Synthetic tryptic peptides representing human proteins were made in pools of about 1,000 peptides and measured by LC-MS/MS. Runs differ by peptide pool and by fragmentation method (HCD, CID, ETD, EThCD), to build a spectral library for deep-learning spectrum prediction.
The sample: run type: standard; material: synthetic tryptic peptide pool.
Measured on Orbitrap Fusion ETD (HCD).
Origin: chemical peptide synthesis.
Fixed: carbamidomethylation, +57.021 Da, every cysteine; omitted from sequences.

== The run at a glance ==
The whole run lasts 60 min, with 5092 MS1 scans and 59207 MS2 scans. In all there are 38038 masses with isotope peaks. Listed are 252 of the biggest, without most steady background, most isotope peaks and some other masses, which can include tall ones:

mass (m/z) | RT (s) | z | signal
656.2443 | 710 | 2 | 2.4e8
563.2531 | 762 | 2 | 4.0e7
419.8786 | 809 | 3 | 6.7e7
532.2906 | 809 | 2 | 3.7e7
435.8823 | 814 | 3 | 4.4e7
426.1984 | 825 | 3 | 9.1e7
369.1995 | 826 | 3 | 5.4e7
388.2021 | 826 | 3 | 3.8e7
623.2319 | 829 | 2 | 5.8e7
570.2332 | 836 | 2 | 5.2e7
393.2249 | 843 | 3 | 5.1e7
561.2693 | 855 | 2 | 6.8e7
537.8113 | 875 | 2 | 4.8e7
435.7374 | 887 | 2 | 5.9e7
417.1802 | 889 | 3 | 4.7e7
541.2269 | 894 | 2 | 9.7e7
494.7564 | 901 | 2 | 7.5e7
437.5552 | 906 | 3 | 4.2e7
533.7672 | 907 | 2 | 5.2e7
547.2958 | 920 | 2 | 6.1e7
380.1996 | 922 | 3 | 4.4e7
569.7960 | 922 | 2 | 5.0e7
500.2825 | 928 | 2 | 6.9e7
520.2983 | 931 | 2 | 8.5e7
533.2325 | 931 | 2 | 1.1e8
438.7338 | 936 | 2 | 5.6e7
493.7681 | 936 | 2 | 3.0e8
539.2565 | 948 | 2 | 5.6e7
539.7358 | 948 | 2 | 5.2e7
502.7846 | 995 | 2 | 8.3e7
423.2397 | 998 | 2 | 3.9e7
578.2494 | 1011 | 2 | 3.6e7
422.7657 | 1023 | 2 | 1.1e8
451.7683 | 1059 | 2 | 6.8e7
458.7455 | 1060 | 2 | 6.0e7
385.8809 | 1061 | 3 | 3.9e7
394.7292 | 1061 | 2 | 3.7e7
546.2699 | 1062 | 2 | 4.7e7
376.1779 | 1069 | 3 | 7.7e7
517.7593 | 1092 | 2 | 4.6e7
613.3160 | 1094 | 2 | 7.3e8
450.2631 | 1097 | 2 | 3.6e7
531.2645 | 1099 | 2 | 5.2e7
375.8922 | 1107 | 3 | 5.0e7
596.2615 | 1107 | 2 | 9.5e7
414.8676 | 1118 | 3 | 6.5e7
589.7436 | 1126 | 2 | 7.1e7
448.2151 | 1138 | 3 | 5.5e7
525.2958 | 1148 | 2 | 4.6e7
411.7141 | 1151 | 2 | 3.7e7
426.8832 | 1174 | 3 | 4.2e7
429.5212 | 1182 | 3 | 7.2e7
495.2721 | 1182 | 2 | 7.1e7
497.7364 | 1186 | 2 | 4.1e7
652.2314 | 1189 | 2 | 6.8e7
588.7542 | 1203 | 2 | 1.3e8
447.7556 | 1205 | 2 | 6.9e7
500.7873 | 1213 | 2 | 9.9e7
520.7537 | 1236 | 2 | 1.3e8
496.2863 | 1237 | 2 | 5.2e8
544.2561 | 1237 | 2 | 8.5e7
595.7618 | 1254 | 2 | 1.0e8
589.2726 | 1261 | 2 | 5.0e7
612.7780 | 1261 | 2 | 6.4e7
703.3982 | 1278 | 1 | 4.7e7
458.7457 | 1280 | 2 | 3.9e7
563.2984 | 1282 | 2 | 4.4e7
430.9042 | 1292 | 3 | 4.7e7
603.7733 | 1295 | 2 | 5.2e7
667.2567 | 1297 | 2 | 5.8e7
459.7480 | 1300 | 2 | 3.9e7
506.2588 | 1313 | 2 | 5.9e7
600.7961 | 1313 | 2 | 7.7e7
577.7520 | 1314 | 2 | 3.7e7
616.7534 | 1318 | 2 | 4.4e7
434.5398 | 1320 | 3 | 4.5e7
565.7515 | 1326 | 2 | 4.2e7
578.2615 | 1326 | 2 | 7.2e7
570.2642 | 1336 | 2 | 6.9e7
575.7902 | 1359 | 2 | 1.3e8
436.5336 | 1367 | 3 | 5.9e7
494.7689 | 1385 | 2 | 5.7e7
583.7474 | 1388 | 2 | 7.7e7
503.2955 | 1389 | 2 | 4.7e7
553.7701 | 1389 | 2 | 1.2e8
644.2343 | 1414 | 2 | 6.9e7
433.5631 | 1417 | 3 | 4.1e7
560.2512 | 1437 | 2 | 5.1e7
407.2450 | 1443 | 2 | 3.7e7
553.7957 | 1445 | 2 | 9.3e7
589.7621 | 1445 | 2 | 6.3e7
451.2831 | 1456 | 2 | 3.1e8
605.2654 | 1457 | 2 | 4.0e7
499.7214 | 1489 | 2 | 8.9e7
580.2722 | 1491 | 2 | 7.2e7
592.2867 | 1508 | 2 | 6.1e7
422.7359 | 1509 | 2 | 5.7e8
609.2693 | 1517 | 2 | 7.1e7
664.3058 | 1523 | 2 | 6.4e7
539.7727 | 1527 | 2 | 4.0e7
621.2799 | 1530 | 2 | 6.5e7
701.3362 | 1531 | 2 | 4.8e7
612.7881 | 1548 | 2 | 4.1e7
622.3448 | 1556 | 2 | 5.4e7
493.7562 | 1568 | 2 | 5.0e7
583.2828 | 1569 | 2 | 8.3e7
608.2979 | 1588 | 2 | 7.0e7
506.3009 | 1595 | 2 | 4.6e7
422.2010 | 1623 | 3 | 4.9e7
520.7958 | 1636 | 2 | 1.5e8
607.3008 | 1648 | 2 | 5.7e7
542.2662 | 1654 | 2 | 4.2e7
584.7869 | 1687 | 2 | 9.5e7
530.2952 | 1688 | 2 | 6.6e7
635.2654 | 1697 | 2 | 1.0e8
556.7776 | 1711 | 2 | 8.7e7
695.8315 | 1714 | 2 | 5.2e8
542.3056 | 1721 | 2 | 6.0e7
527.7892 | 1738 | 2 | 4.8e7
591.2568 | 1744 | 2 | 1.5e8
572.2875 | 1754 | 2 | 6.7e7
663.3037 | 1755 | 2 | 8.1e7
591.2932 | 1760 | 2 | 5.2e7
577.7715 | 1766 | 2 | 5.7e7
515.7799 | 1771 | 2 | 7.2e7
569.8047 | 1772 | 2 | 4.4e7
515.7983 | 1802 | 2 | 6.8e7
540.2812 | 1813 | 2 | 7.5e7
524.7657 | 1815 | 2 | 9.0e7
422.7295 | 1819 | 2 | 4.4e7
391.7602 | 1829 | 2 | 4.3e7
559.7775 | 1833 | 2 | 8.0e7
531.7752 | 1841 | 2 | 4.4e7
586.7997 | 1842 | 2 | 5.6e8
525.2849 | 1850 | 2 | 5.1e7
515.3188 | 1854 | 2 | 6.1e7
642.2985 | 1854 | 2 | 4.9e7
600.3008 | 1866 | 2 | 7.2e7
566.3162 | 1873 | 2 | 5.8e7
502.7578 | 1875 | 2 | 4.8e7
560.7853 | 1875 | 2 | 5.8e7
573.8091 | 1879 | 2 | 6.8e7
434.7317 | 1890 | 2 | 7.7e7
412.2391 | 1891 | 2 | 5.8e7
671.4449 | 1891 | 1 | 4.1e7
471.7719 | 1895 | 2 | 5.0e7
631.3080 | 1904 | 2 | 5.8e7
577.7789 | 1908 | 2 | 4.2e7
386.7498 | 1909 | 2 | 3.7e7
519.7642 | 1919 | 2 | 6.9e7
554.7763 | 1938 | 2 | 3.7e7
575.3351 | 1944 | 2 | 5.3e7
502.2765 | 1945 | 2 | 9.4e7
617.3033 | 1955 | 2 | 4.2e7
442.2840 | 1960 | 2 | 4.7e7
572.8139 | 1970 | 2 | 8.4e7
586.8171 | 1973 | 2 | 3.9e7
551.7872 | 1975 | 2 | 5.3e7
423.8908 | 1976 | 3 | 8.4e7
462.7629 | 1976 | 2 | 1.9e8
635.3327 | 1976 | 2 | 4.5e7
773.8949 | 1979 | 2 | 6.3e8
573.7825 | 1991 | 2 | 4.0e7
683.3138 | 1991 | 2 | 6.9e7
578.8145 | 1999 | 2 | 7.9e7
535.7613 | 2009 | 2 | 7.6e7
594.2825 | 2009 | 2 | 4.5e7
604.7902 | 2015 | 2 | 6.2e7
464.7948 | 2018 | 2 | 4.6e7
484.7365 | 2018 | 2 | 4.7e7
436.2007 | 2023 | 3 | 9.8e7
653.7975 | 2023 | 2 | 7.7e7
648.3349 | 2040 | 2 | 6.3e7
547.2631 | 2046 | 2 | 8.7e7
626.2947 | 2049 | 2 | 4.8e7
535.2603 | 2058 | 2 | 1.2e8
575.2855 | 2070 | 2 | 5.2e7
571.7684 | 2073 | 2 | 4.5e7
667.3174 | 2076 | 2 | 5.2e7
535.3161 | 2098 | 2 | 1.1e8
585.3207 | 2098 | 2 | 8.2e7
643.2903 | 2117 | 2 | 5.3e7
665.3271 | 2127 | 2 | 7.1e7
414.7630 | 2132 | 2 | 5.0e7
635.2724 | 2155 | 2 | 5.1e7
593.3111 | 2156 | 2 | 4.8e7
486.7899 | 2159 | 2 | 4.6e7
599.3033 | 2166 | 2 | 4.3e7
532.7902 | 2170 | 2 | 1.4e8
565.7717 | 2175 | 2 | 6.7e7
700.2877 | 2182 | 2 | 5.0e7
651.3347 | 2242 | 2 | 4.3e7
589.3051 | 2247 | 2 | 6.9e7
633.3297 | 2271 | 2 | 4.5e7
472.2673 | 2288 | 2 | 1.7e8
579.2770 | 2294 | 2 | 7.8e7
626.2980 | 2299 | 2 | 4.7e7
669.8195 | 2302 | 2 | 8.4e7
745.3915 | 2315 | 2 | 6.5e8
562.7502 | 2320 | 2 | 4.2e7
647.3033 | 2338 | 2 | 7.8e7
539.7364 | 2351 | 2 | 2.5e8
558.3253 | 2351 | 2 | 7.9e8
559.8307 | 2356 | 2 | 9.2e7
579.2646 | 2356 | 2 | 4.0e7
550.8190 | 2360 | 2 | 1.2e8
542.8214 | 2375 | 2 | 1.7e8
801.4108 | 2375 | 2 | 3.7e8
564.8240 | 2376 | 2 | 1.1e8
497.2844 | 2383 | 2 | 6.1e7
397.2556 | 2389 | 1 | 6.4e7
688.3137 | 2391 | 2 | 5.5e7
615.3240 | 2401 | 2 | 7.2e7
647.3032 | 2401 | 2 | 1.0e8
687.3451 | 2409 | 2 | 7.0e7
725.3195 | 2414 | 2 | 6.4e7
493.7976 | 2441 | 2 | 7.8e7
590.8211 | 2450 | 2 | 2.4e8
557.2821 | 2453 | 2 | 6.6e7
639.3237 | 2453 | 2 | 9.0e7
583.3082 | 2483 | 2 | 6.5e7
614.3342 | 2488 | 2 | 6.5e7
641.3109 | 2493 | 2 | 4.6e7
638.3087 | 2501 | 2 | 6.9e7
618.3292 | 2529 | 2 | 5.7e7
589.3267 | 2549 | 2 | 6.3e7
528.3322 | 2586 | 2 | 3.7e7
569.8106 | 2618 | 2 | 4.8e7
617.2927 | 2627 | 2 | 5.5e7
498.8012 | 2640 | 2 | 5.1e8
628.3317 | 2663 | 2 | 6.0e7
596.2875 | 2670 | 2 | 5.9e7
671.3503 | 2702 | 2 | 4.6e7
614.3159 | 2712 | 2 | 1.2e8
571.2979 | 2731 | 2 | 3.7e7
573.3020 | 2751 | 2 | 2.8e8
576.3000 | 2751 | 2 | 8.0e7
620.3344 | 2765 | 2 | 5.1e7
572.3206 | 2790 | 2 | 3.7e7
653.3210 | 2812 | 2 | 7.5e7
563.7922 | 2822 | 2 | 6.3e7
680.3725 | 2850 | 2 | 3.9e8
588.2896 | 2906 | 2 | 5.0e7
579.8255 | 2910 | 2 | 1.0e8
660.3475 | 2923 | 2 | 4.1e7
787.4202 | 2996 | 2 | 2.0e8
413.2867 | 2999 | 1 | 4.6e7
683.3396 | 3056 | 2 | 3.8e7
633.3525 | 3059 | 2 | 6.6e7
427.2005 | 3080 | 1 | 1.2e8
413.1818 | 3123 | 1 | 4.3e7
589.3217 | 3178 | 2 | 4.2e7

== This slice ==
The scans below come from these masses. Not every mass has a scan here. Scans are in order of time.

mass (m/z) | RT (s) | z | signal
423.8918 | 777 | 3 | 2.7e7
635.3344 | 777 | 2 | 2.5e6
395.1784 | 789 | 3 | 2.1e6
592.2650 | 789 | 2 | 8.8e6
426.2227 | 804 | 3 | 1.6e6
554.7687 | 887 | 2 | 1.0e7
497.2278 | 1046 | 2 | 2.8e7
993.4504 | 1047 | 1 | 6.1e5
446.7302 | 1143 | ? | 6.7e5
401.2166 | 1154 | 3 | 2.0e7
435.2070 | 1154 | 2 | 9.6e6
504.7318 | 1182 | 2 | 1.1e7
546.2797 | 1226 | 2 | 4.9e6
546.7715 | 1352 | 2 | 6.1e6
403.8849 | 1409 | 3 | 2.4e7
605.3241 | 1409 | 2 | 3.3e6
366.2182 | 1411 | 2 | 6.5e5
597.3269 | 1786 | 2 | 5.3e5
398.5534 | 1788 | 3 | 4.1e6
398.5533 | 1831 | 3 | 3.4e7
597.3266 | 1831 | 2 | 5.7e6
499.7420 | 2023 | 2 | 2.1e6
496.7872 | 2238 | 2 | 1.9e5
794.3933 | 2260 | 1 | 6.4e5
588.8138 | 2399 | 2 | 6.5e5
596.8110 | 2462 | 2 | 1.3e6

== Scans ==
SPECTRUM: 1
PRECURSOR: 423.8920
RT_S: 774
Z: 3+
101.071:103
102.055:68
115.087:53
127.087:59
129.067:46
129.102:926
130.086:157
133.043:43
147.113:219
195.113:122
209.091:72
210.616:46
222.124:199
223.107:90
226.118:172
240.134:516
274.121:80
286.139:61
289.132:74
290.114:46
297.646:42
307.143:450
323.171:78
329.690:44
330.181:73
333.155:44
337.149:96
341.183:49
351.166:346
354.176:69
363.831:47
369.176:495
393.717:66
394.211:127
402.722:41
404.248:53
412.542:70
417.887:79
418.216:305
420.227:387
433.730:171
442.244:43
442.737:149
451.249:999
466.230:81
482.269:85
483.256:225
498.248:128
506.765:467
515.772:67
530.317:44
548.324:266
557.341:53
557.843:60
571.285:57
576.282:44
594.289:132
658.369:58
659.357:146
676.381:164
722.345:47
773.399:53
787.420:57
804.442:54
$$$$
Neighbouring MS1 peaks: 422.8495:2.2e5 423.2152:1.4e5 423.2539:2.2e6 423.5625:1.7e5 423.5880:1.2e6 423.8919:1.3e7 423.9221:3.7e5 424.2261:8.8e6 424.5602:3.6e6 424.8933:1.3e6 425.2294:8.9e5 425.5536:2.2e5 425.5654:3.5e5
Rank 1: (pyro)-QKEPQQKICK - 99%
Fragment ions:
101.07,immonium Q
102.06,immonium E
129.10,y1-H2O
130.09,y1-NH3
133.04,immonium C(cam)
147.11,y1
210.62,y3(2+)
222.12,b2-H2O
223.11,b2-NH3
226.12,int PQ
240.13,b2
274.12,int IC
289.13,b5-NH3(2+)
290.11,y2-NH3
297.65,b5(2+)
307.14,y2
330.18,y5-NH3(2+)
341.18,a3
351.17,b3-H2O
354.18,int PQQ
369.18,b3
394.21,y6-NH3(2+)
402.72,y6(2+)
417.89,precursor-H2O(3+)
418.22,precursor-NH3(3+)
420.23,y3
442.74,y7-NH3(2+)
451.25,y7(2+)
466.23,b4
482.27,b8(2+)
483.26,int KEPQ
506.77,y8-H2O(2+)
515.77,y8(2+)
530.32,y4-H2O
548.32,y4
576.28,b5-H2O
594.29,b5
659.36,y5-NH3
676.38,y5
722.35,b6
787.42,y6-NH3
804.44,y6

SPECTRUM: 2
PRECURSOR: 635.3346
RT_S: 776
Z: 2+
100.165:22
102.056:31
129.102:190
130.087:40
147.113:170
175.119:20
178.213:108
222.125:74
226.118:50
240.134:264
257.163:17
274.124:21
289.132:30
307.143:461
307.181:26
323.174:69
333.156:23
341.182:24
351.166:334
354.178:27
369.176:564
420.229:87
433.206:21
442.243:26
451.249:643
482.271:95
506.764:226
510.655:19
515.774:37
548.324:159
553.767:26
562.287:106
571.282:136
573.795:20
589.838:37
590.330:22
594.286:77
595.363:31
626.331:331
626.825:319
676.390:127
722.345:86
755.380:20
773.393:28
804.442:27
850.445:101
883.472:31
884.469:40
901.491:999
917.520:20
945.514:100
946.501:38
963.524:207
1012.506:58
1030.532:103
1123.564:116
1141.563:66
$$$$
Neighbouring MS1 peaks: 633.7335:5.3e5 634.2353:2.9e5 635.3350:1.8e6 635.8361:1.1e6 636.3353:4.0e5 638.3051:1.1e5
Same neutral mass as scan 1, in a different charge state and at about the same time. The peaks in common include scan 1's y1, y2, y3, y4, y5, y6, y7(2+) and y8(2+).
Rank 1: (pyro)-QKEPQQKICK - 99%
Fragment ions:
102.06,immonium E
129.10,y1-H2O
130.09,y1-NH3
147.11,y1
222.13,b2-H2O
226.12,int PQ
240.13,b2
257.16,int QK
274.12,int IC
289.13,b5-NH3(2+)
307.14,y2
341.18,a3
351.17,b3-H2O
354.18,int PQQ
369.18,b3
420.23,y3
451.25,y7(2+)
482.27,b8(2+)
506.76,y8-H2O(2+)
515.77,y8(2+)
548.32,y4
553.77,b9-NH3(2+)
562.29,b9(2+)
594.29,b5
595.36,int PQQKI
626.33,precursor-H2O(2+)
626.83,precursor-NH3(2+)
676.39,y5
722.35,b6
755.38,int PQQKIC
804.44,y6
850.45,b7
884.47,y7-NH3
901.49,y7
945.51,b8-H2O
946.50,b8-NH3
963.52,b8
1012.51,y8-H2O
1030.53,y8
1123.56,b9

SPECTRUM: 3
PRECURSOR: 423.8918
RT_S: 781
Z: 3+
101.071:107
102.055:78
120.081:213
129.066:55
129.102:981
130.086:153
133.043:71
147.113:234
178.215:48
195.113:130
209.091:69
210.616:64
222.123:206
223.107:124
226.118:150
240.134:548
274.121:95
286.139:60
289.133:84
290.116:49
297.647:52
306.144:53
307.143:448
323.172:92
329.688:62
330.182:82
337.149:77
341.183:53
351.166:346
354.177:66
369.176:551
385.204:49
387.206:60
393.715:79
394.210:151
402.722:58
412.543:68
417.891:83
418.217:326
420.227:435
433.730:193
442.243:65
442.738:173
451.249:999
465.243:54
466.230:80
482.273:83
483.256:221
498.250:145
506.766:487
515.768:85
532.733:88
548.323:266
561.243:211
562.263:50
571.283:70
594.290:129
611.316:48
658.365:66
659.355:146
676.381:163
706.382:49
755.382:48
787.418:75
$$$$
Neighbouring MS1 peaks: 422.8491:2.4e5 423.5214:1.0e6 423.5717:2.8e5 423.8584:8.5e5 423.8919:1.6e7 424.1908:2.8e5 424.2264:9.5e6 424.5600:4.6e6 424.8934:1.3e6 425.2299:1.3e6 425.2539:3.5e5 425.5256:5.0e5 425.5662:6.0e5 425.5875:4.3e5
Same precursor as scan 1 and at about the same time. Shared peaks include that scan's y2, y3, y3(2+), y4, y5, y6(2+), y7(2+) and y8(2+).
Rank 1: (pyro)-QKEPQQKICK - 99%
Fragment ions:
101.07,immonium Q
102.06,immonium E
129.10,y1-H2O
130.09,y1-NH3
133.04,immonium C(cam)
147.11,y1
210.62,y3(2+)
222.12,b2-H2O
223.11,b2-NH3
226.12,int PQ
240.13,b2
274.12,int IC
289.13,b5-NH3(2+)
290.12,y2-NH3
297.65,b5(2+)
307.14,y2
330.18,y5-NH3(2+)
341.18,a3
351.17,b3-H2O
354.18,int PQQ
369.18,b3
394.21,y6-NH3(2+)
402.72,y6(2+)
417.89,precursor-H2O(3+)
418.22,precursor-NH3(3+)
420.23,y3
442.74,y7-NH3(2+)
451.25,y7(2+)
466.23,b4
482.27,int PQQK
483.26,int KEPQ
506.77,y8-H2O(2+)
515.77,y8(2+)
548.32,y4
594.29,b5
659.36,y5-NH3
676.38,y5
755.38,int PQQKIC
787.42,y6-NH3

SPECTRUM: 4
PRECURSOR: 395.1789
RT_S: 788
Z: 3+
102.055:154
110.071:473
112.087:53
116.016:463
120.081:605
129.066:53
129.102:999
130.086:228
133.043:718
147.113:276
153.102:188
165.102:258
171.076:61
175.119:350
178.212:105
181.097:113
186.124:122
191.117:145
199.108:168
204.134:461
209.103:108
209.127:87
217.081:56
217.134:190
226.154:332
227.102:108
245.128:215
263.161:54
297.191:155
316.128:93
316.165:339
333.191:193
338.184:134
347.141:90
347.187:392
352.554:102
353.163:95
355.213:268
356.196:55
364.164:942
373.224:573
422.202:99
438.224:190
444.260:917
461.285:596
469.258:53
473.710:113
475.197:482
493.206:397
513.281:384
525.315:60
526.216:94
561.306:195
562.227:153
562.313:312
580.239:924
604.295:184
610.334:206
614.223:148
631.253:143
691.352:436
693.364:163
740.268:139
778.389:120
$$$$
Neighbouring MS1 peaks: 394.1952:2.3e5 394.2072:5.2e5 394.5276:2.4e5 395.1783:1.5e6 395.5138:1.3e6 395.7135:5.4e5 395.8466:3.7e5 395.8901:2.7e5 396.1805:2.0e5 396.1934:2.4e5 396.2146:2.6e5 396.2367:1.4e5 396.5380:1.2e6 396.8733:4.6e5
Rank 1: KPFACSECGK - 99%
Fragment ions:
102.06,immonium E
120.08,immonium F
129.10,y1-H2O
130.09,y1-NH3
133.04,immonium C(cam)
147.11,y1
186.12,y2-H2O
204.13,y2
209.13,b2-NH3
217.08,int SE
217.13,int PF-CO
226.15,b2
245.13,int PF
316.17,int PFA
347.14,y3-NH3
355.21,b3-H2O
356.20,b3-NH3
364.16,y3
373.22,b3
444.26,b4
475.20,y4-H2O
493.21,y4
562.23,y5-H2O
580.24,y5
604.30,b5
740.27,y6

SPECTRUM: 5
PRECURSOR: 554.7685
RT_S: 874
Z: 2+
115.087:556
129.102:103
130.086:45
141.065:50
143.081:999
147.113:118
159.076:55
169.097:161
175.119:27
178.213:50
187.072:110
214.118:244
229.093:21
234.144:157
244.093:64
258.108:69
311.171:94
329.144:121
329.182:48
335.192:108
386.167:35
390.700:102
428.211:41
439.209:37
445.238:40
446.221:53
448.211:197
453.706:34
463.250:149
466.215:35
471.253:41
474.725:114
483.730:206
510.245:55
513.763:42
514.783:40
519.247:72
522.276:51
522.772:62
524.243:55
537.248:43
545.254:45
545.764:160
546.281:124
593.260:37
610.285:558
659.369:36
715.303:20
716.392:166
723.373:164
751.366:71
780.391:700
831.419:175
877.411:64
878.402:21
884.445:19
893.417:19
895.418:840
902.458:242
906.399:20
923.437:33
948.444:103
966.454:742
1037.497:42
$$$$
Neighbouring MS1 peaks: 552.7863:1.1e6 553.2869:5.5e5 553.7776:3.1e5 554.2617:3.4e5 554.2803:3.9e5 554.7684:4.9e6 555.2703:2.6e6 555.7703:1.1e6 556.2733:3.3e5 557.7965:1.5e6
Rank 1: AAAN(deam)GLM(ox)QTSK - 99%
Fragment ions:
115.09,a2
129.10,y1-H2O
130.09,y1-NH3
143.08,b2
147.11,y1
159.08,int AN(deam)-CO
187.07,int AN(deam)
214.12,b3
234.14,y2
244.09,int AN(deam)G
258.11,int AAN(deam)
329.14,b4
335.19,y3
386.17,b5
390.70,y7(2+)
439.21,y8-H2O(2+)
445.24,y4-H2O
446.22,y4-NH3
448.21,y8(2+)
463.25,y4
474.73,y9-H2O(2+)
483.73,y9(2+)
510.25,y10-H2O(2+)
519.25,y10(2+)
522.77,precursor-CH4SO(2+)
545.76,precursor-H2O(2+)
546.28,y5-CH4SO
593.26,y5-NH3
610.29,y5
659.37,y6-CH4SO
716.39,y7-CH4SO
723.37,y6
780.39,y7
831.42,y8-CH4SO
877.41,y8-H2O
878.40,y8-H2O isotope
895.42,y8
902.46,y9-CH4SO
948.44,y9-H2O
966.45,y9
1037.50,y10

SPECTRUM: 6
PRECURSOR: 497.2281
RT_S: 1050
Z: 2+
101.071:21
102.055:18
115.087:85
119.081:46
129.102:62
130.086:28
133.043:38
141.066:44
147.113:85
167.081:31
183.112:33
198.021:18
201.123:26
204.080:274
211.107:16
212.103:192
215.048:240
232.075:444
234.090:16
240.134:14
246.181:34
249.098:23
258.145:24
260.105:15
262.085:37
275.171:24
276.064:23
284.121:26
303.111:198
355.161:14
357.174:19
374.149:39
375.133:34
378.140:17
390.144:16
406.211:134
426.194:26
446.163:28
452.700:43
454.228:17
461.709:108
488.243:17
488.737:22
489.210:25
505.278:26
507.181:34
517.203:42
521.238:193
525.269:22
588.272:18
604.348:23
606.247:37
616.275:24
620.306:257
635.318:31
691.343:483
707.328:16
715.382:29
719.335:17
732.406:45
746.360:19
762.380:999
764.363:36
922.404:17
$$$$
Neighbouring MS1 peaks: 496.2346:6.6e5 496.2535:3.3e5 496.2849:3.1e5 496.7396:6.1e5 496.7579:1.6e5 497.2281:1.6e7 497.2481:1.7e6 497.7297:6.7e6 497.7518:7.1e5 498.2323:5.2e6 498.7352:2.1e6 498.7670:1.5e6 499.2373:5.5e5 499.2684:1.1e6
Rank 1: ACAAVDCVK - 99%
Fragment ions:
129.10,y1-H2O
130.09,y1-NH3
133.04,immonium C(cam)
147.11,y1
204.08,a2
232.08,b2
246.18,y2
260.11,int CV
276.06,int DC
303.11,b3
357.17,int AAVD
374.15,b4
375.13,int VDC
406.21,y3
446.16,int AVDC
452.70,y8-H2O(2+)
461.71,y8(2+)
521.24,y4
620.31,y5
691.34,y6
762.38,y7
922.40,y8

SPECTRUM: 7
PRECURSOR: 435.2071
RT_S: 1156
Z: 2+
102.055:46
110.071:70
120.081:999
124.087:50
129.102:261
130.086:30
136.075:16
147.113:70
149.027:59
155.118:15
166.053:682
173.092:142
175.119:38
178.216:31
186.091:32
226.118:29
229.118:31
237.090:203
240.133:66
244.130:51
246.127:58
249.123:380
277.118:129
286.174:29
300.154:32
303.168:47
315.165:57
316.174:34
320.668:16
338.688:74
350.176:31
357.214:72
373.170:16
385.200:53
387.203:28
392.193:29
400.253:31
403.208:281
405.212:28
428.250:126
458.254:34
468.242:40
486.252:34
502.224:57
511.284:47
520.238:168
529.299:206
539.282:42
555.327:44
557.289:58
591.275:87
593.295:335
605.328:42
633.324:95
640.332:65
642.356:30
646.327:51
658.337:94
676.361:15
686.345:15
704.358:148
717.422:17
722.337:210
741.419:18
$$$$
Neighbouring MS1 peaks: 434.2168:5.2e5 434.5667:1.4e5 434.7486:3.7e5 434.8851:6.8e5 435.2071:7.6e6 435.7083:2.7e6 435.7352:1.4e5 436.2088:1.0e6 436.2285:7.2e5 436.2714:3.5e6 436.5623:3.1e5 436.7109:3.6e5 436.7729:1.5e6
Rank 1: FEKDIAM(ox) - 99%
Fragment ions:
102.06,immonium E
120.08,immonium F
166.05,y1
173.09,y2-CH4SO
229.12,int DI
237.09,y2
244.13,int KD
249.12,a2
277.12,b2
286.17,y3-CH4SO
300.15,int DIA
350.18,y3
357.21,int KDI
373.17,int EKD
387.20,b3-H2O
403.21,precursor-CH4SO(2+)
405.21,b3
428.25,int KDIA
486.25,int EKDI
502.22,b4-H2O
520.24,b4
529.30,y5-CH4SO
593.30,y5
605.33,a5
633.32,b5
658.34,y6-CH4SO
676.36,a6
686.35,b6-H2O
704.36,b6
722.34,y6

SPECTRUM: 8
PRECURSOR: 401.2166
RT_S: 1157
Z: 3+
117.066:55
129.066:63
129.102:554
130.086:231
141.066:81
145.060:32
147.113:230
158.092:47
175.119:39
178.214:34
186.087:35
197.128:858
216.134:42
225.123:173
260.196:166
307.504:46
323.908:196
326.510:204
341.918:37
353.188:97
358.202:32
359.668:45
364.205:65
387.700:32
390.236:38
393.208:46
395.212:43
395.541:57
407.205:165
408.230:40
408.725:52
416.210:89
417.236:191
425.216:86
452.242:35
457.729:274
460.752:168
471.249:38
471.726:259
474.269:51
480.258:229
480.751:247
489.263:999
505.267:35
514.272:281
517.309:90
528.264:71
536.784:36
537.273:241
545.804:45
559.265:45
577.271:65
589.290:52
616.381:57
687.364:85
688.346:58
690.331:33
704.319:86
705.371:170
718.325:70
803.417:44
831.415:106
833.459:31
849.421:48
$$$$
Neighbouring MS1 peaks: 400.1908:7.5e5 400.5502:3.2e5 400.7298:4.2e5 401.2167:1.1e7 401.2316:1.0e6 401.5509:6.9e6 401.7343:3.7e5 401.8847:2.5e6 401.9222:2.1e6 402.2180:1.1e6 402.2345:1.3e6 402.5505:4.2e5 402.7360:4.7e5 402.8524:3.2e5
Rank 1: (pyro)-QLGSKCRELK - 99%
Fragment ions:
117.07,int GS-CO
129.10,y1-H2O
130.09,y1-NH3
145.06,int GS
147.11,y1
197.13,a2
216.13,int SK
225.12,b2
260.20,y2
307.50,y7(3+)
326.51,y8(3+)
353.19,y5(2+)
364.21,y9(3+)
395.21,precursor-H2O(3+)
395.54,precursor-NH3(3+)
407.21,b7(2+)
408.23,y6-H2O(2+)
408.73,y6-NH3(2+)
417.24,y6(2+)
452.24,y7-NH3(2+)
460.75,y7(2+)
471.73,b8(2+)
480.75,y8-NH3(2+)
489.26,y8(2+)
528.26,b9(2+)
545.80,y9(2+)
559.27,int CREL
687.36,y5-H2O
688.35,y5-NH3
705.37,y5
833.46,y6

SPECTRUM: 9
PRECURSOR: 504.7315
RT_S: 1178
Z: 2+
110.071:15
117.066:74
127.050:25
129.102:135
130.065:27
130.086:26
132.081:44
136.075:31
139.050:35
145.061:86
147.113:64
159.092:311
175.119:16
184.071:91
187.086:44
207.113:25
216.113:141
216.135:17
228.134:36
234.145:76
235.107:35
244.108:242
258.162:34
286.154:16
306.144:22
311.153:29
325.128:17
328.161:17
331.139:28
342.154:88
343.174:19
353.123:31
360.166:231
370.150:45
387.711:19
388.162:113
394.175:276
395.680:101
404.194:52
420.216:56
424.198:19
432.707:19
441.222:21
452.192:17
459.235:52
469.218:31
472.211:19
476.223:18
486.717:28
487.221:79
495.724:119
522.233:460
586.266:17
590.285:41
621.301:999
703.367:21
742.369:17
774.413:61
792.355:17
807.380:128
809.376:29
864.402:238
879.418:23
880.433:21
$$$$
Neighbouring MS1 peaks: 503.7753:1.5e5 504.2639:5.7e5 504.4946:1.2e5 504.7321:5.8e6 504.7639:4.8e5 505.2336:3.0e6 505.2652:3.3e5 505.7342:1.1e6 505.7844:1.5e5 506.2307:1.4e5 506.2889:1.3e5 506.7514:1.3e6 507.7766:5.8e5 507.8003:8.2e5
Rank 1: GSGWVQCSK - 99%
Fragment ions:
117.07,a2
127.05,b2-H2O
129.10,y1-H2O
130.09,y1-NH3
145.06,b2
147.11,y1
159.09,immonium W
184.07,b3-H2O
216.11,int GW-CO
216.14,y2-H2O
228.13,int VQ
234.15,y2
244.11,int GW
258.16,int WV-CO
286.15,int WV
311.15,y5(2+)
331.14,int SGW
343.17,int GWV
360.17,a4
370.15,b4-H2O
388.16,b4
394.18,y3
395.68,y6-NH3(2+)
404.19,y6(2+)
432.71,y7(2+)
469.22,b5-H2O
476.22,y8(2+)
495.72,precursor-H2O(2+)
522.23,y4
621.30,y5
807.38,y6
864.40,y7

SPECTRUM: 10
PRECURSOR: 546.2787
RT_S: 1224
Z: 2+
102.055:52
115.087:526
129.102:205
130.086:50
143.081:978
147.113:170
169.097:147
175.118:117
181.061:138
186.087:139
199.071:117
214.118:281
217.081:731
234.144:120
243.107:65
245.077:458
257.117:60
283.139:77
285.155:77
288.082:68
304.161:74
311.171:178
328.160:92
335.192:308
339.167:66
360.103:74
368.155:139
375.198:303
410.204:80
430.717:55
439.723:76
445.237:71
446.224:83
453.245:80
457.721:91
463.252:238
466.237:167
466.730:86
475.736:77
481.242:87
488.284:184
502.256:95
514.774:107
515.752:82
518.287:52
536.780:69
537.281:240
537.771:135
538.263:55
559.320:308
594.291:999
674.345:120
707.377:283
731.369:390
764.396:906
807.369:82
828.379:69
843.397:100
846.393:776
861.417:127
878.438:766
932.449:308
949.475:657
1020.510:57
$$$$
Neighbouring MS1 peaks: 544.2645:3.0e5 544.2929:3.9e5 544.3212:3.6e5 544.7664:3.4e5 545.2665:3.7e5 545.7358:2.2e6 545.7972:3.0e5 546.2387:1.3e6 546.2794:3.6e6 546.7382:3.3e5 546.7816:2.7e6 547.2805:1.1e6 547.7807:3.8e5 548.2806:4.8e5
Relative to scan 5, this peptide measures about 16.98 Da lighter. Recurring here: that scan's b2, b3, y1, y2, y3 and y4. Moved by the same mass, divided by the ion's charge: scan 5's y8 to 878.44, y8(2+) to 439.72, y9 to 949.48, y10 to 1020.51.
Rank 1: AAANGLMQTSK - 99%
Fragment ions:
115.09,a2
129.10,y1-H2O
130.09,y1-NH3
143.08,b2
147.11,y1
186.09,int AN
214.12,b3
234.14,y2
243.11,int ANG
285.16,int NGL
328.16,b4
335.19,y3
368.16,b5-NH3
430.72,y8-H2O(2+)
439.72,y8(2+)
445.24,y4-H2O
446.22,y4-NH3
463.25,y4
466.24,y9-H2O(2+)
466.73,y9-NH3(2+)
481.24,b6-NH3
537.77,precursor-NH3(2+)
538.26,precursor-NH3(2+) isotope
594.29,y5
707.38,y6
764.40,y7
861.42,y8-NH3
878.44,y8
932.45,y9-NH3
949.48,y9
1020.51,y10
Likely co-fragmented peptide: DEDGDALAER, 2+, precursor 545.74. Ions: y1 175.12, b2 245.08, y2 304.16, b3 360.10, y3 375.20, y4 488.28, y5 559.32, y6 674.35, y7 731.37, y8 846.39

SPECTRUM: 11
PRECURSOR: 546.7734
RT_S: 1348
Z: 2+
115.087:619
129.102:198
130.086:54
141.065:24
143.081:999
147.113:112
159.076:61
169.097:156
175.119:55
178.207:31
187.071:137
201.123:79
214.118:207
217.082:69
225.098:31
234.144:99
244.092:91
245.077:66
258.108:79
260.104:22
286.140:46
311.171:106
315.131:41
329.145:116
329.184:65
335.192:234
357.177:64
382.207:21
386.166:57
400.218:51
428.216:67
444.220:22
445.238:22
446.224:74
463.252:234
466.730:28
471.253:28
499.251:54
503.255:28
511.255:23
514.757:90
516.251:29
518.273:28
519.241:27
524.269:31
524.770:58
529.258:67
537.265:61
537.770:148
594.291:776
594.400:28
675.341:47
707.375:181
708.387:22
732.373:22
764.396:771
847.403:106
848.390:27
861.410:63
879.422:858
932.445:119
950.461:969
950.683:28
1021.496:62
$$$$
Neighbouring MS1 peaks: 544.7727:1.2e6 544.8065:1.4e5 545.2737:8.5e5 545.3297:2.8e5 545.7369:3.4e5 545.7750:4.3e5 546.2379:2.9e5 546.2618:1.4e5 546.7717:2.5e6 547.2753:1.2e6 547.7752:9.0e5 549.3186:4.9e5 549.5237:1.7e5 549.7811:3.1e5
Compared with scan 10, the neutral mass is about 0.99 Da heavier. Shared peaks include scan 10's b3, y1, y2, y3, y4, y5, y6 and y7. Shifted by that mass: that scan's b4 to 329.15, y8 to 879.42, y9 to 950.46, y10 to 1021.50.
Rank 1: AAAN(deam)GLMQTSK - 99%
Fragment ions:
115.09,a2
129.10,y1-H2O
130.09,y1-NH3
143.08,b2
147.11,y1
159.08,int AN(deam)-CO
187.07,int AN(deam)
214.12,b3
234.14,y2
244.09,int AN(deam)G
258.11,int AAN(deam)
260.10,int MQ
286.14,int N(deam)GL
315.13,int AAN(deam)G
329.15,b4
335.19,y3
357.18,int AN(deam)GL
386.17,b5
445.24,y4-H2O
446.22,y4-NH3
463.25,y4
466.73,y9-H2O(2+)
471.25,a6
499.25,b6
511.26,y10(2+)
537.77,precursor-H2O(2+)
594.29,y5
707.38,y6
708.39,y6 isotope
764.40,y7
861.41,y8-H2O
879.42,y8
932.45,y9-H2O
950.46,y9
1021.50,y10

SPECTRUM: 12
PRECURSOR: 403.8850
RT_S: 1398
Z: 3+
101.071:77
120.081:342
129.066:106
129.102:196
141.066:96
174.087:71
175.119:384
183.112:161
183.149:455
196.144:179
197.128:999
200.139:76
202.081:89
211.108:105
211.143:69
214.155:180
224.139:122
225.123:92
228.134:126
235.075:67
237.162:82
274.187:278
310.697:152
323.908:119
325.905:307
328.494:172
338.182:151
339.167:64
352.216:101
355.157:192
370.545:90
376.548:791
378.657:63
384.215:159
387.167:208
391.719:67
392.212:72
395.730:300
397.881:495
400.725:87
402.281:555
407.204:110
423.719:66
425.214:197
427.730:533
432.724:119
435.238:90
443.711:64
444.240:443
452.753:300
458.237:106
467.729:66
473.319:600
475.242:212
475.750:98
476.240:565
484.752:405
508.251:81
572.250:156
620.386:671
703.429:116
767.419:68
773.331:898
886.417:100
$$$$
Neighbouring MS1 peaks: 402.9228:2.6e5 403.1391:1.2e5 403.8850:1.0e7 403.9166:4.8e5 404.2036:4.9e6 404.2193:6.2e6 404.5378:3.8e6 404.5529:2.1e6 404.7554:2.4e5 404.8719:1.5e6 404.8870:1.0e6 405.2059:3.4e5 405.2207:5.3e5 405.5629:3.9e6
Rank 1: QLNSM(ox)FAKVR - 99%
Fragment ions:
101.07,a1
120.08,immonium F
174.09,int NS-CO
175.12,y1
200.14,int AK
202.08,int NS
214.16,a2
224.14,b2-H2O
225.12,b2-NH3
228.13,int LN
235.08,int SM(ox)
237.16,y4(2+)
274.19,y2
310.70,y5(2+)
338.18,b3-H2O
339.17,b3-NH3
352.22,y6-CH4SO(2+)
384.22,y6(2+)
395.73,y7-CH4SO(2+)
397.88,precursor-H2O(3+)
402.28,y3
425.21,b4-H2O
427.73,y7(2+)
452.75,y8-CH4SO(2+)
473.32,y4
475.75,y8-H2O(2+)
476.24,y8-NH3(2+)
484.75,y8(2+)
572.25,b5-H2O
620.39,y5
703.43,y6-CH4SO
767.42,y6

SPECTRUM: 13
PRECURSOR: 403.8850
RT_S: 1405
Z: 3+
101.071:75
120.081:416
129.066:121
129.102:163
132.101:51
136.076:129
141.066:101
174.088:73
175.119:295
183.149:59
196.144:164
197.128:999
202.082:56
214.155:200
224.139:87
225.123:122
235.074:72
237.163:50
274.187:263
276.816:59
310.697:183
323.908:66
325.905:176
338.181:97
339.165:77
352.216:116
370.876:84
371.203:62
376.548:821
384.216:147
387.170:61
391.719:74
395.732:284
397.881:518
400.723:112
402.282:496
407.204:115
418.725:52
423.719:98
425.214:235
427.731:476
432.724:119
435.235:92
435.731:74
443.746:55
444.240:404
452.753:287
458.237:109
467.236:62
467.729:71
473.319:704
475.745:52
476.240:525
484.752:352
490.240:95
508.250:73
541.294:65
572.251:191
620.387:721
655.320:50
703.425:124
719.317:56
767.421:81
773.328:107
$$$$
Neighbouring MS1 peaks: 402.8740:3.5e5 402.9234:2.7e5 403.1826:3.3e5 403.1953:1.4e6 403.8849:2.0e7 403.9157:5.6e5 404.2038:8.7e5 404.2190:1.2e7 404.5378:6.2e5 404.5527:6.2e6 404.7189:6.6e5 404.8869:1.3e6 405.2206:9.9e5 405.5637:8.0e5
Same precursor as scan 12 and at about the same time. The peaks in common include scan 12's y4, y4(2+), y5, y5(2+), y6, y6(2+), y7(2+) and y8(2+).
Rank 1: QLNSM(ox)FAKVR - 99%
Fragment ions:
101.07,a1
120.08,immonium F
174.09,int NS-CO
175.12,y1
202.08,int NS
214.16,a2
224.14,b2-H2O
225.12,b2-NH3
235.07,int SM(ox)
237.16,y4(2+)
274.19,y2
310.70,y5(2+)
338.18,b3-H2O
339.17,b3-NH3
352.22,y6-CH4SO(2+)
384.22,y6(2+)
395.73,y7-CH4SO(2+)
397.88,precursor-H2O(3+)
402.28,y3
418.73,y7-H2O(2+)
425.21,b4-H2O
427.73,y7(2+)
452.75,y8-CH4SO(2+)
473.32,y4
475.75,y8-H2O(2+)
476.24,y8-NH3(2+)
484.75,y8(2+)
541.29,y9(2+)
572.25,b5-H2O
620.39,y5
703.43,y6-CH4SO
719.32,b6-H2O
767.42,y6

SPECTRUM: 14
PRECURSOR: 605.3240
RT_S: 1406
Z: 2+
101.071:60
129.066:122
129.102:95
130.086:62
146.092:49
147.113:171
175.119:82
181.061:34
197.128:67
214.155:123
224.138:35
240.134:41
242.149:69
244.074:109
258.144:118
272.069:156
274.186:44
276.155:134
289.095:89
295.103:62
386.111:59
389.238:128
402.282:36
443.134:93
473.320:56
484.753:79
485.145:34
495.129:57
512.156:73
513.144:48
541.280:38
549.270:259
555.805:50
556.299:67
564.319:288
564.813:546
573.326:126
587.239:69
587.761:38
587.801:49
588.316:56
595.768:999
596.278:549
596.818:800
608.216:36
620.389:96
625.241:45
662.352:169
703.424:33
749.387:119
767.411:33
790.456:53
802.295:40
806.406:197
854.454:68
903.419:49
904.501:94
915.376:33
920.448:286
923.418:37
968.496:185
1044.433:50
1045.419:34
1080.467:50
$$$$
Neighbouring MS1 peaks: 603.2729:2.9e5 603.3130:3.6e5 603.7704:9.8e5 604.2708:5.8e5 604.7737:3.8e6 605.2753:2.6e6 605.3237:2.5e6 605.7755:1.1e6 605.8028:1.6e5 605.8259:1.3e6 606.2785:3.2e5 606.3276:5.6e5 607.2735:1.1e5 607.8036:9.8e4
Same neutral mass as scan 12, at another charge and at about the same time. Shared peaks include that scan's y1, y2, y3, y4, y5 and y8(2+).
Rank 1: QLNSM(ox)FAKVR - 99%
Fragment ions:
101.07,a1
175.12,y1
214.16,a2
224.14,b2-H2O
242.15,b2
274.19,y2
402.28,y3
473.32,y4
484.75,y8(2+)
573.33,precursor-CH4SO(2+)
596.82,precursor-NH3(2+)
620.39,y5
703.42,y6-CH4SO
790.46,y7-CH4SO
854.45,y7
904.50,y8-CH4SO
968.50,y8
Likely co-fragmented peptide: QCNGSLCLEK, 2+, precursor 604.77. Ions: y1 147.11, y2 276.16, b2 289.10, y3 389.24, y4 549.27, y5 662.35, y6 749.39, y7 806.41, y8 920.45, y9 1080.47

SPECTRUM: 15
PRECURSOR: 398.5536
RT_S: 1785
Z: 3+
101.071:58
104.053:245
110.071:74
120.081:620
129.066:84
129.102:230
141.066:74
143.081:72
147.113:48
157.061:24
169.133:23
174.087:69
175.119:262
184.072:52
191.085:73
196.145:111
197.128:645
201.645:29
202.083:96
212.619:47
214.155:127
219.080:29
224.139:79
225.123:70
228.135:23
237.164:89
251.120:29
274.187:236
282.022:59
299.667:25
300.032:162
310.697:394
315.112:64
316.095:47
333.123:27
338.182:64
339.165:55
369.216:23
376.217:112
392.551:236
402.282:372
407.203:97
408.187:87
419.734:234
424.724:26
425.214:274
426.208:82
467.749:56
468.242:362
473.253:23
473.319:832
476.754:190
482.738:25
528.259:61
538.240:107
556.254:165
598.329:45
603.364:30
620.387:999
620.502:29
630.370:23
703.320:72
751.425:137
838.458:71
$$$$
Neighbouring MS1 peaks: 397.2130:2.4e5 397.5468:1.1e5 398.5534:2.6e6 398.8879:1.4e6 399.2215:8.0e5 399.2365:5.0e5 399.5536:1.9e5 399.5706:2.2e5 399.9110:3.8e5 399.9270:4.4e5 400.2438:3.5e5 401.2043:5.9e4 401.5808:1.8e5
Relative to scan 12, this peptide measures about 15.99 Da lighter. The peaks in common include that scan's y1, y2, y3, y4, y4(2+), y5 and y5(2+). Moved by the same mass, divided by the ion's charge: that scan's y6 to 751.43, y6(2+) to 376.22, y7(2+) to 419.73, y8(2+) to 476.75.
Rank 1: QLNSMFAKVR - 99%
Fragment ions:
101.07,a1
104.05,immonium M
120.08,immonium F
174.09,int NS-CO
175.12,y1
184.07,int NS-H2O
191.09,int SM-CO
201.65,y3(2+)
202.08,int NS
214.16,a2
219.08,int SM
224.14,b2-H2O
225.12,b2-NH3
228.14,int LN
237.16,y4(2+)
274.19,y2
310.70,y5(2+)
315.11,int NSM-H2O
333.12,int NSM
338.18,b3-H2O
339.17,b3-NH3
376.22,y6(2+)
392.55,precursor-H2O(3+)
402.28,y3
419.73,y7(2+)
425.21,b4-H2O
467.75,y8-H2O(2+)
468.24,y8-NH3(2+)
473.32,y4
476.75,y8(2+)
556.25,b5-H2O
603.36,y5-NH3
620.39,y5
703.32,b6-H2O
751.43,y6
838.46,y7

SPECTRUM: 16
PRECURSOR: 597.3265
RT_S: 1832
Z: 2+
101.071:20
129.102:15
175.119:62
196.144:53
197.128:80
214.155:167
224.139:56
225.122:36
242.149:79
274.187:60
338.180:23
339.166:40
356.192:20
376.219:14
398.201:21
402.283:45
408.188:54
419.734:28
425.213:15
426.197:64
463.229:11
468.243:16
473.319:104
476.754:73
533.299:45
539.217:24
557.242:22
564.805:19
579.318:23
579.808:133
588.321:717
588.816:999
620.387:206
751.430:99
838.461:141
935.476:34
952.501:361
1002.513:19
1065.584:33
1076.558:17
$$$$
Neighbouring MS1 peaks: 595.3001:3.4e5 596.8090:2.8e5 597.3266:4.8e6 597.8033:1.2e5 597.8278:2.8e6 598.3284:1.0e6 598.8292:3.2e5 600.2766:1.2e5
The same neutral mass as scan 15, in a different charge state. Shared peaks include scan 15's y3, y4, y5, y6, y6(2+), y7, y7(2+) and y8(2+).
Rank 1: QLNSMFAKVR - 99%
Fragment ions:
101.07,a1
175.12,y1
214.16,a2
224.14,b2-H2O
225.12,b2-NH3
242.15,b2
274.19,y2
338.18,b3-H2O
339.17,b3-NH3
356.19,b3
376.22,y6(2+)
402.28,y3
419.73,y7(2+)
425.21,b4-H2O
426.20,b4-NH3
468.24,y8-NH3(2+)
473.32,y4
476.75,y8(2+)
533.30,y9(2+)
557.24,b5-NH3
588.32,precursor-H2O(2+)
588.82,precursor-NH3(2+)
620.39,y5
751.43,y6
838.46,y7
935.48,y8-NH3
952.50,y8
1002.51,b9-NH3
1065.58,y9

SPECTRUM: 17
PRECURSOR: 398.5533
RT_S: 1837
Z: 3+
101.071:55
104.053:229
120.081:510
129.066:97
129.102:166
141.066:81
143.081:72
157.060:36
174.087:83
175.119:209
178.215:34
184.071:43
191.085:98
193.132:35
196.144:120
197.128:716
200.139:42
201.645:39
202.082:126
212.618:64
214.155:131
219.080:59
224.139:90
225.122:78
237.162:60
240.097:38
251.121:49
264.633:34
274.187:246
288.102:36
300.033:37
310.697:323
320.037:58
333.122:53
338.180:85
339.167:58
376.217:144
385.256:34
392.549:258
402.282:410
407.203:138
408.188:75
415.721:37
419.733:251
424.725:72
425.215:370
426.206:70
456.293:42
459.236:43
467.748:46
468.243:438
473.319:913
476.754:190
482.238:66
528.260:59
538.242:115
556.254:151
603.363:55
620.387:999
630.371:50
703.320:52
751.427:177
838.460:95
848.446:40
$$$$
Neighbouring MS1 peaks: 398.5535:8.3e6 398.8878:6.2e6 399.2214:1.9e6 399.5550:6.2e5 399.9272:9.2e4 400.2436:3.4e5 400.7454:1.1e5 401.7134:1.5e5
The same neutral mass as scan 16, in a different charge state and at about the same time. The peaks in common include scan 16's y3, y4, y5, y6, y6(2+), y7, y7(2+) and y8(2+).
Rank 1: QLNSMFAKVR - 99%
Fragment ions:
101.07,a1
104.05,immonium M
120.08,immonium F
174.09,int NS-CO
175.12,y1
184.07,int NS-H2O
191.09,int SM-CO
193.13,y3-NH3(2+)
200.14,int AK
201.65,y3(2+)
202.08,int NS
214.16,a2
219.08,int SM
224.14,b2-H2O
225.12,b2-NH3
237.16,y4(2+)
274.19,y2
310.70,y5(2+)
333.12,int NSM
338.18,b3-H2O
339.17,b3-NH3
376.22,y6(2+)
385.26,y3-NH3
392.55,precursor-H2O(3+)
402.28,y3
419.73,y7(2+)
425.22,b4-H2O
456.29,y4-NH3
467.75,y8-H2O(2+)
468.24,y8-NH3(2+)
473.32,y4
476.75,y8(2+)
556.25,b5-H2O
603.36,y5-NH3
620.39,y5
703.32,b6-H2O
751.43,y6
838.46,y7

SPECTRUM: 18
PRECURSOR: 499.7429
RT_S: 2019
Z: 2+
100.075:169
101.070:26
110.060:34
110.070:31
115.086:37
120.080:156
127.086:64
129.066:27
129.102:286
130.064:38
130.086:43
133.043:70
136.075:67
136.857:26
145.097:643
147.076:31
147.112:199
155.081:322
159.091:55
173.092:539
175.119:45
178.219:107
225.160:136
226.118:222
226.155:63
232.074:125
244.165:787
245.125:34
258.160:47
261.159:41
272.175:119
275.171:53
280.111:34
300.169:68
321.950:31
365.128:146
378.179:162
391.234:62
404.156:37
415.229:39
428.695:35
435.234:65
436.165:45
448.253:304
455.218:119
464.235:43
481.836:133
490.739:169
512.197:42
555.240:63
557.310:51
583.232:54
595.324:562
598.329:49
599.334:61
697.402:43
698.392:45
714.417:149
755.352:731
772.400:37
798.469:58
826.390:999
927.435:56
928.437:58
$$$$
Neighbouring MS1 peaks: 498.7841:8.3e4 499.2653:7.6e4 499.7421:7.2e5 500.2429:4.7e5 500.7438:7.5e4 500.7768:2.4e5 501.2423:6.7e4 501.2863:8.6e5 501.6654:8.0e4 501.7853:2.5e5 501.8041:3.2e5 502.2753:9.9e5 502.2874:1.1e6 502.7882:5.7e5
Rank 1: ATACFGFPK - 99%
Fragment ions:
120.08,immonium F
129.10,y1-H2O
130.09,y1-NH3
133.04,immonium C(cam)
145.10,a2
147.11,y1
155.08,b2-H2O
173.09,b2
226.12,b3-H2O
226.16,y2-H2O
232.07,int AC
244.17,y2
245.13,int FP
365.13,int CFG
378.18,y6(2+)
391.23,y3
404.16,b4
436.17,int ACFG
448.25,y4
455.22,y8-H2O(2+)
490.74,precursor-H2O(2+)
512.20,int CFGF
595.32,y5
755.35,y6
826.39,y7
927.44,y8
928.44,y8 isotope

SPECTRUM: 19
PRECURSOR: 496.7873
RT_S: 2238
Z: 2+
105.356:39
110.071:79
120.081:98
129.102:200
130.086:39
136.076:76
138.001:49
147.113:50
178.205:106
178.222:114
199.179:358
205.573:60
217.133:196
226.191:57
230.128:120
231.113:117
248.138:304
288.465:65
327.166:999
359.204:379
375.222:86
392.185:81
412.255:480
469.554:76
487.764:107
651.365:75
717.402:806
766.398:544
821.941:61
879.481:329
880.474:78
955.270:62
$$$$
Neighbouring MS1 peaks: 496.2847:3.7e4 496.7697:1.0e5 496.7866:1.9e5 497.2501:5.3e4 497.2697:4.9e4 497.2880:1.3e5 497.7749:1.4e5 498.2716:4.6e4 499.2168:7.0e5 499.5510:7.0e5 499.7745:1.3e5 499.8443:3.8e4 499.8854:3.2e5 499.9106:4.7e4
Rank 1: none found

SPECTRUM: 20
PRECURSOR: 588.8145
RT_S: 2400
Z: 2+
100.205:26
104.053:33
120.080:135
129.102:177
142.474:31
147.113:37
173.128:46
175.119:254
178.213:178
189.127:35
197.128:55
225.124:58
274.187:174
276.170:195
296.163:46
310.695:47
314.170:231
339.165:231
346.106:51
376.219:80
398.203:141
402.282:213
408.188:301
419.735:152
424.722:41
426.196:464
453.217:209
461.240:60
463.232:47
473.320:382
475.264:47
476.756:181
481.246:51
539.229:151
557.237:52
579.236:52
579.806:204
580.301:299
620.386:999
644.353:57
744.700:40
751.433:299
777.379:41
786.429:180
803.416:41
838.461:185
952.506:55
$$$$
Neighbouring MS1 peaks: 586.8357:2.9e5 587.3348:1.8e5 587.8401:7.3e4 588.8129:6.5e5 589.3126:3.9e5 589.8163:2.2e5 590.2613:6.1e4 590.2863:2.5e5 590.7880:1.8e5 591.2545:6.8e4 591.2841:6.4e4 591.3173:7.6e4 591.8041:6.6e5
Against scan 17, the neutral mass is about 17.02 Da lighter. The peaks in common include scan 17's y4, y5, y5(2+), y6, y6(2+), y7, y7(2+) and y8(2+).
Rank 1: (pyro)-QLNSMFAKVR - 99%
Fragment ions:
104.05,immonium M
120.08,immonium F
175.12,y1
197.13,a2
225.12,b2
274.19,y2
310.70,y5(2+)
339.17,b3
376.22,y6(2+)
398.20,a4
402.28,y3
408.19,b4-H2O
419.74,y7(2+)
426.20,b4
473.32,y4
476.76,y8(2+)
539.23,b5-H2O
557.24,b5
579.81,precursor-H2O(2+)
580.30,precursor-NH3(2+)
620.39,y5
751.43,y6
838.46,y7
952.51,y8

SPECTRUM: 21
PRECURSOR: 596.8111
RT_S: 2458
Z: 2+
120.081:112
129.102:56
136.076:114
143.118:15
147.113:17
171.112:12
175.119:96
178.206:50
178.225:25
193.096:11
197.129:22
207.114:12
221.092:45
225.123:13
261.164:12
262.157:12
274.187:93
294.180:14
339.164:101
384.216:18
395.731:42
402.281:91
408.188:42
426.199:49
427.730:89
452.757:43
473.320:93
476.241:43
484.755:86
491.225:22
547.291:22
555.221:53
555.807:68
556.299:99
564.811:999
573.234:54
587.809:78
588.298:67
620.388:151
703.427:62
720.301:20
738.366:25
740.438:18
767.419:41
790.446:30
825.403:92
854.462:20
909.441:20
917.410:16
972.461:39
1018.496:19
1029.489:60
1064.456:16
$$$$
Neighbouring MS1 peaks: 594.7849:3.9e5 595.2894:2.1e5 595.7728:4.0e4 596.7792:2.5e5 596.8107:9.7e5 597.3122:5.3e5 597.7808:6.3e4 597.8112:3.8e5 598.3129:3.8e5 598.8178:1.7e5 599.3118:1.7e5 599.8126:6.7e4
Compared with scan 20, this peptide measures about 15.99 Da heavier. Shared peaks include scan 20's b2, b3, b4, y1, y2, y3, y4 and y5. Shifted by that mass, divided by the ion's charge: that scan's b5 to 573.23, y6 to 767.42, y6(2+) to 384.22, y7 to 854.46, y7(2+) to 427.73.
Rank 1: (pyro)-QLNSM(ox)FAKVR - 99%
Fragment ions:
120.08,immonium F
175.12,y1
197.13,a2
207.11,b2-H2O
225.12,b2
274.19,y2
339.16,b3
384.22,y6(2+)
395.73,y7-CH4SO(2+)
402.28,y3
408.19,b4-H2O
426.20,b4
427.73,y7(2+)
452.76,y8-CH4SO(2+)
473.32,y4
476.24,y8-NH3(2+)
484.76,y8(2+)
555.22,b5-H2O
564.81,precursor-CH4SO(2+)
573.23,b5
587.81,precursor-H2O(2+)
588.30,precursor-NH3(2+)
620.39,y5
703.43,y6-CH4SO
720.30,b6
767.42,y6
790.45,y7-CH4SO
854.46,y7
1018.50,b9

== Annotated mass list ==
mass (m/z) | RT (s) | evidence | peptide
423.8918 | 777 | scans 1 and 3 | (pyro)-QKEPQQKICK
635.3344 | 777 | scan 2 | (pyro)-QKEPQQKICK
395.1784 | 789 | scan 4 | KPFACSECGK
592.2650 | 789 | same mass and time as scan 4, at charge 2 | KPFACSECGK
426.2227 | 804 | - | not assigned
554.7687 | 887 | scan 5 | AAAN(deam)GLM(ox)QTSK
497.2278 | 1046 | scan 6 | ACAAVDCVK
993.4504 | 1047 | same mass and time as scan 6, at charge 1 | ACAAVDCVK
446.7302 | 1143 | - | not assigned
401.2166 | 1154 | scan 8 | (pyro)-QLGSKCRELK
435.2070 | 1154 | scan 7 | FEKDIAM(ox)
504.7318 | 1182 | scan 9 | GSGWVQCSK
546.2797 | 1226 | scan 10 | AAANGLMQTSK
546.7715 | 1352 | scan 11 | AAAN(deam)GLMQTSK
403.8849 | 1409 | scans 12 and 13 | QLNSM(ox)FAKVR
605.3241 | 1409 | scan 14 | QLNSM(ox)FAKVR
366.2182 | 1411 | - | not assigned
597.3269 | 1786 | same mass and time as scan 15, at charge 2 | QLNSMFAKVR
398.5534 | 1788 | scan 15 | QLNSMFAKVR
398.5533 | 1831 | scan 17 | QLNSMFAKVR
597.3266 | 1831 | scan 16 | QLNSMFAKVR
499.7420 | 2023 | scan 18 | ATACFGFPK
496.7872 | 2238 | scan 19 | not assigned
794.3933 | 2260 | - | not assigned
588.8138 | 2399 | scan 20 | (pyro)-QLNSMFAKVR
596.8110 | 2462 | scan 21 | (pyro)-QLNSM(ox)FAKVR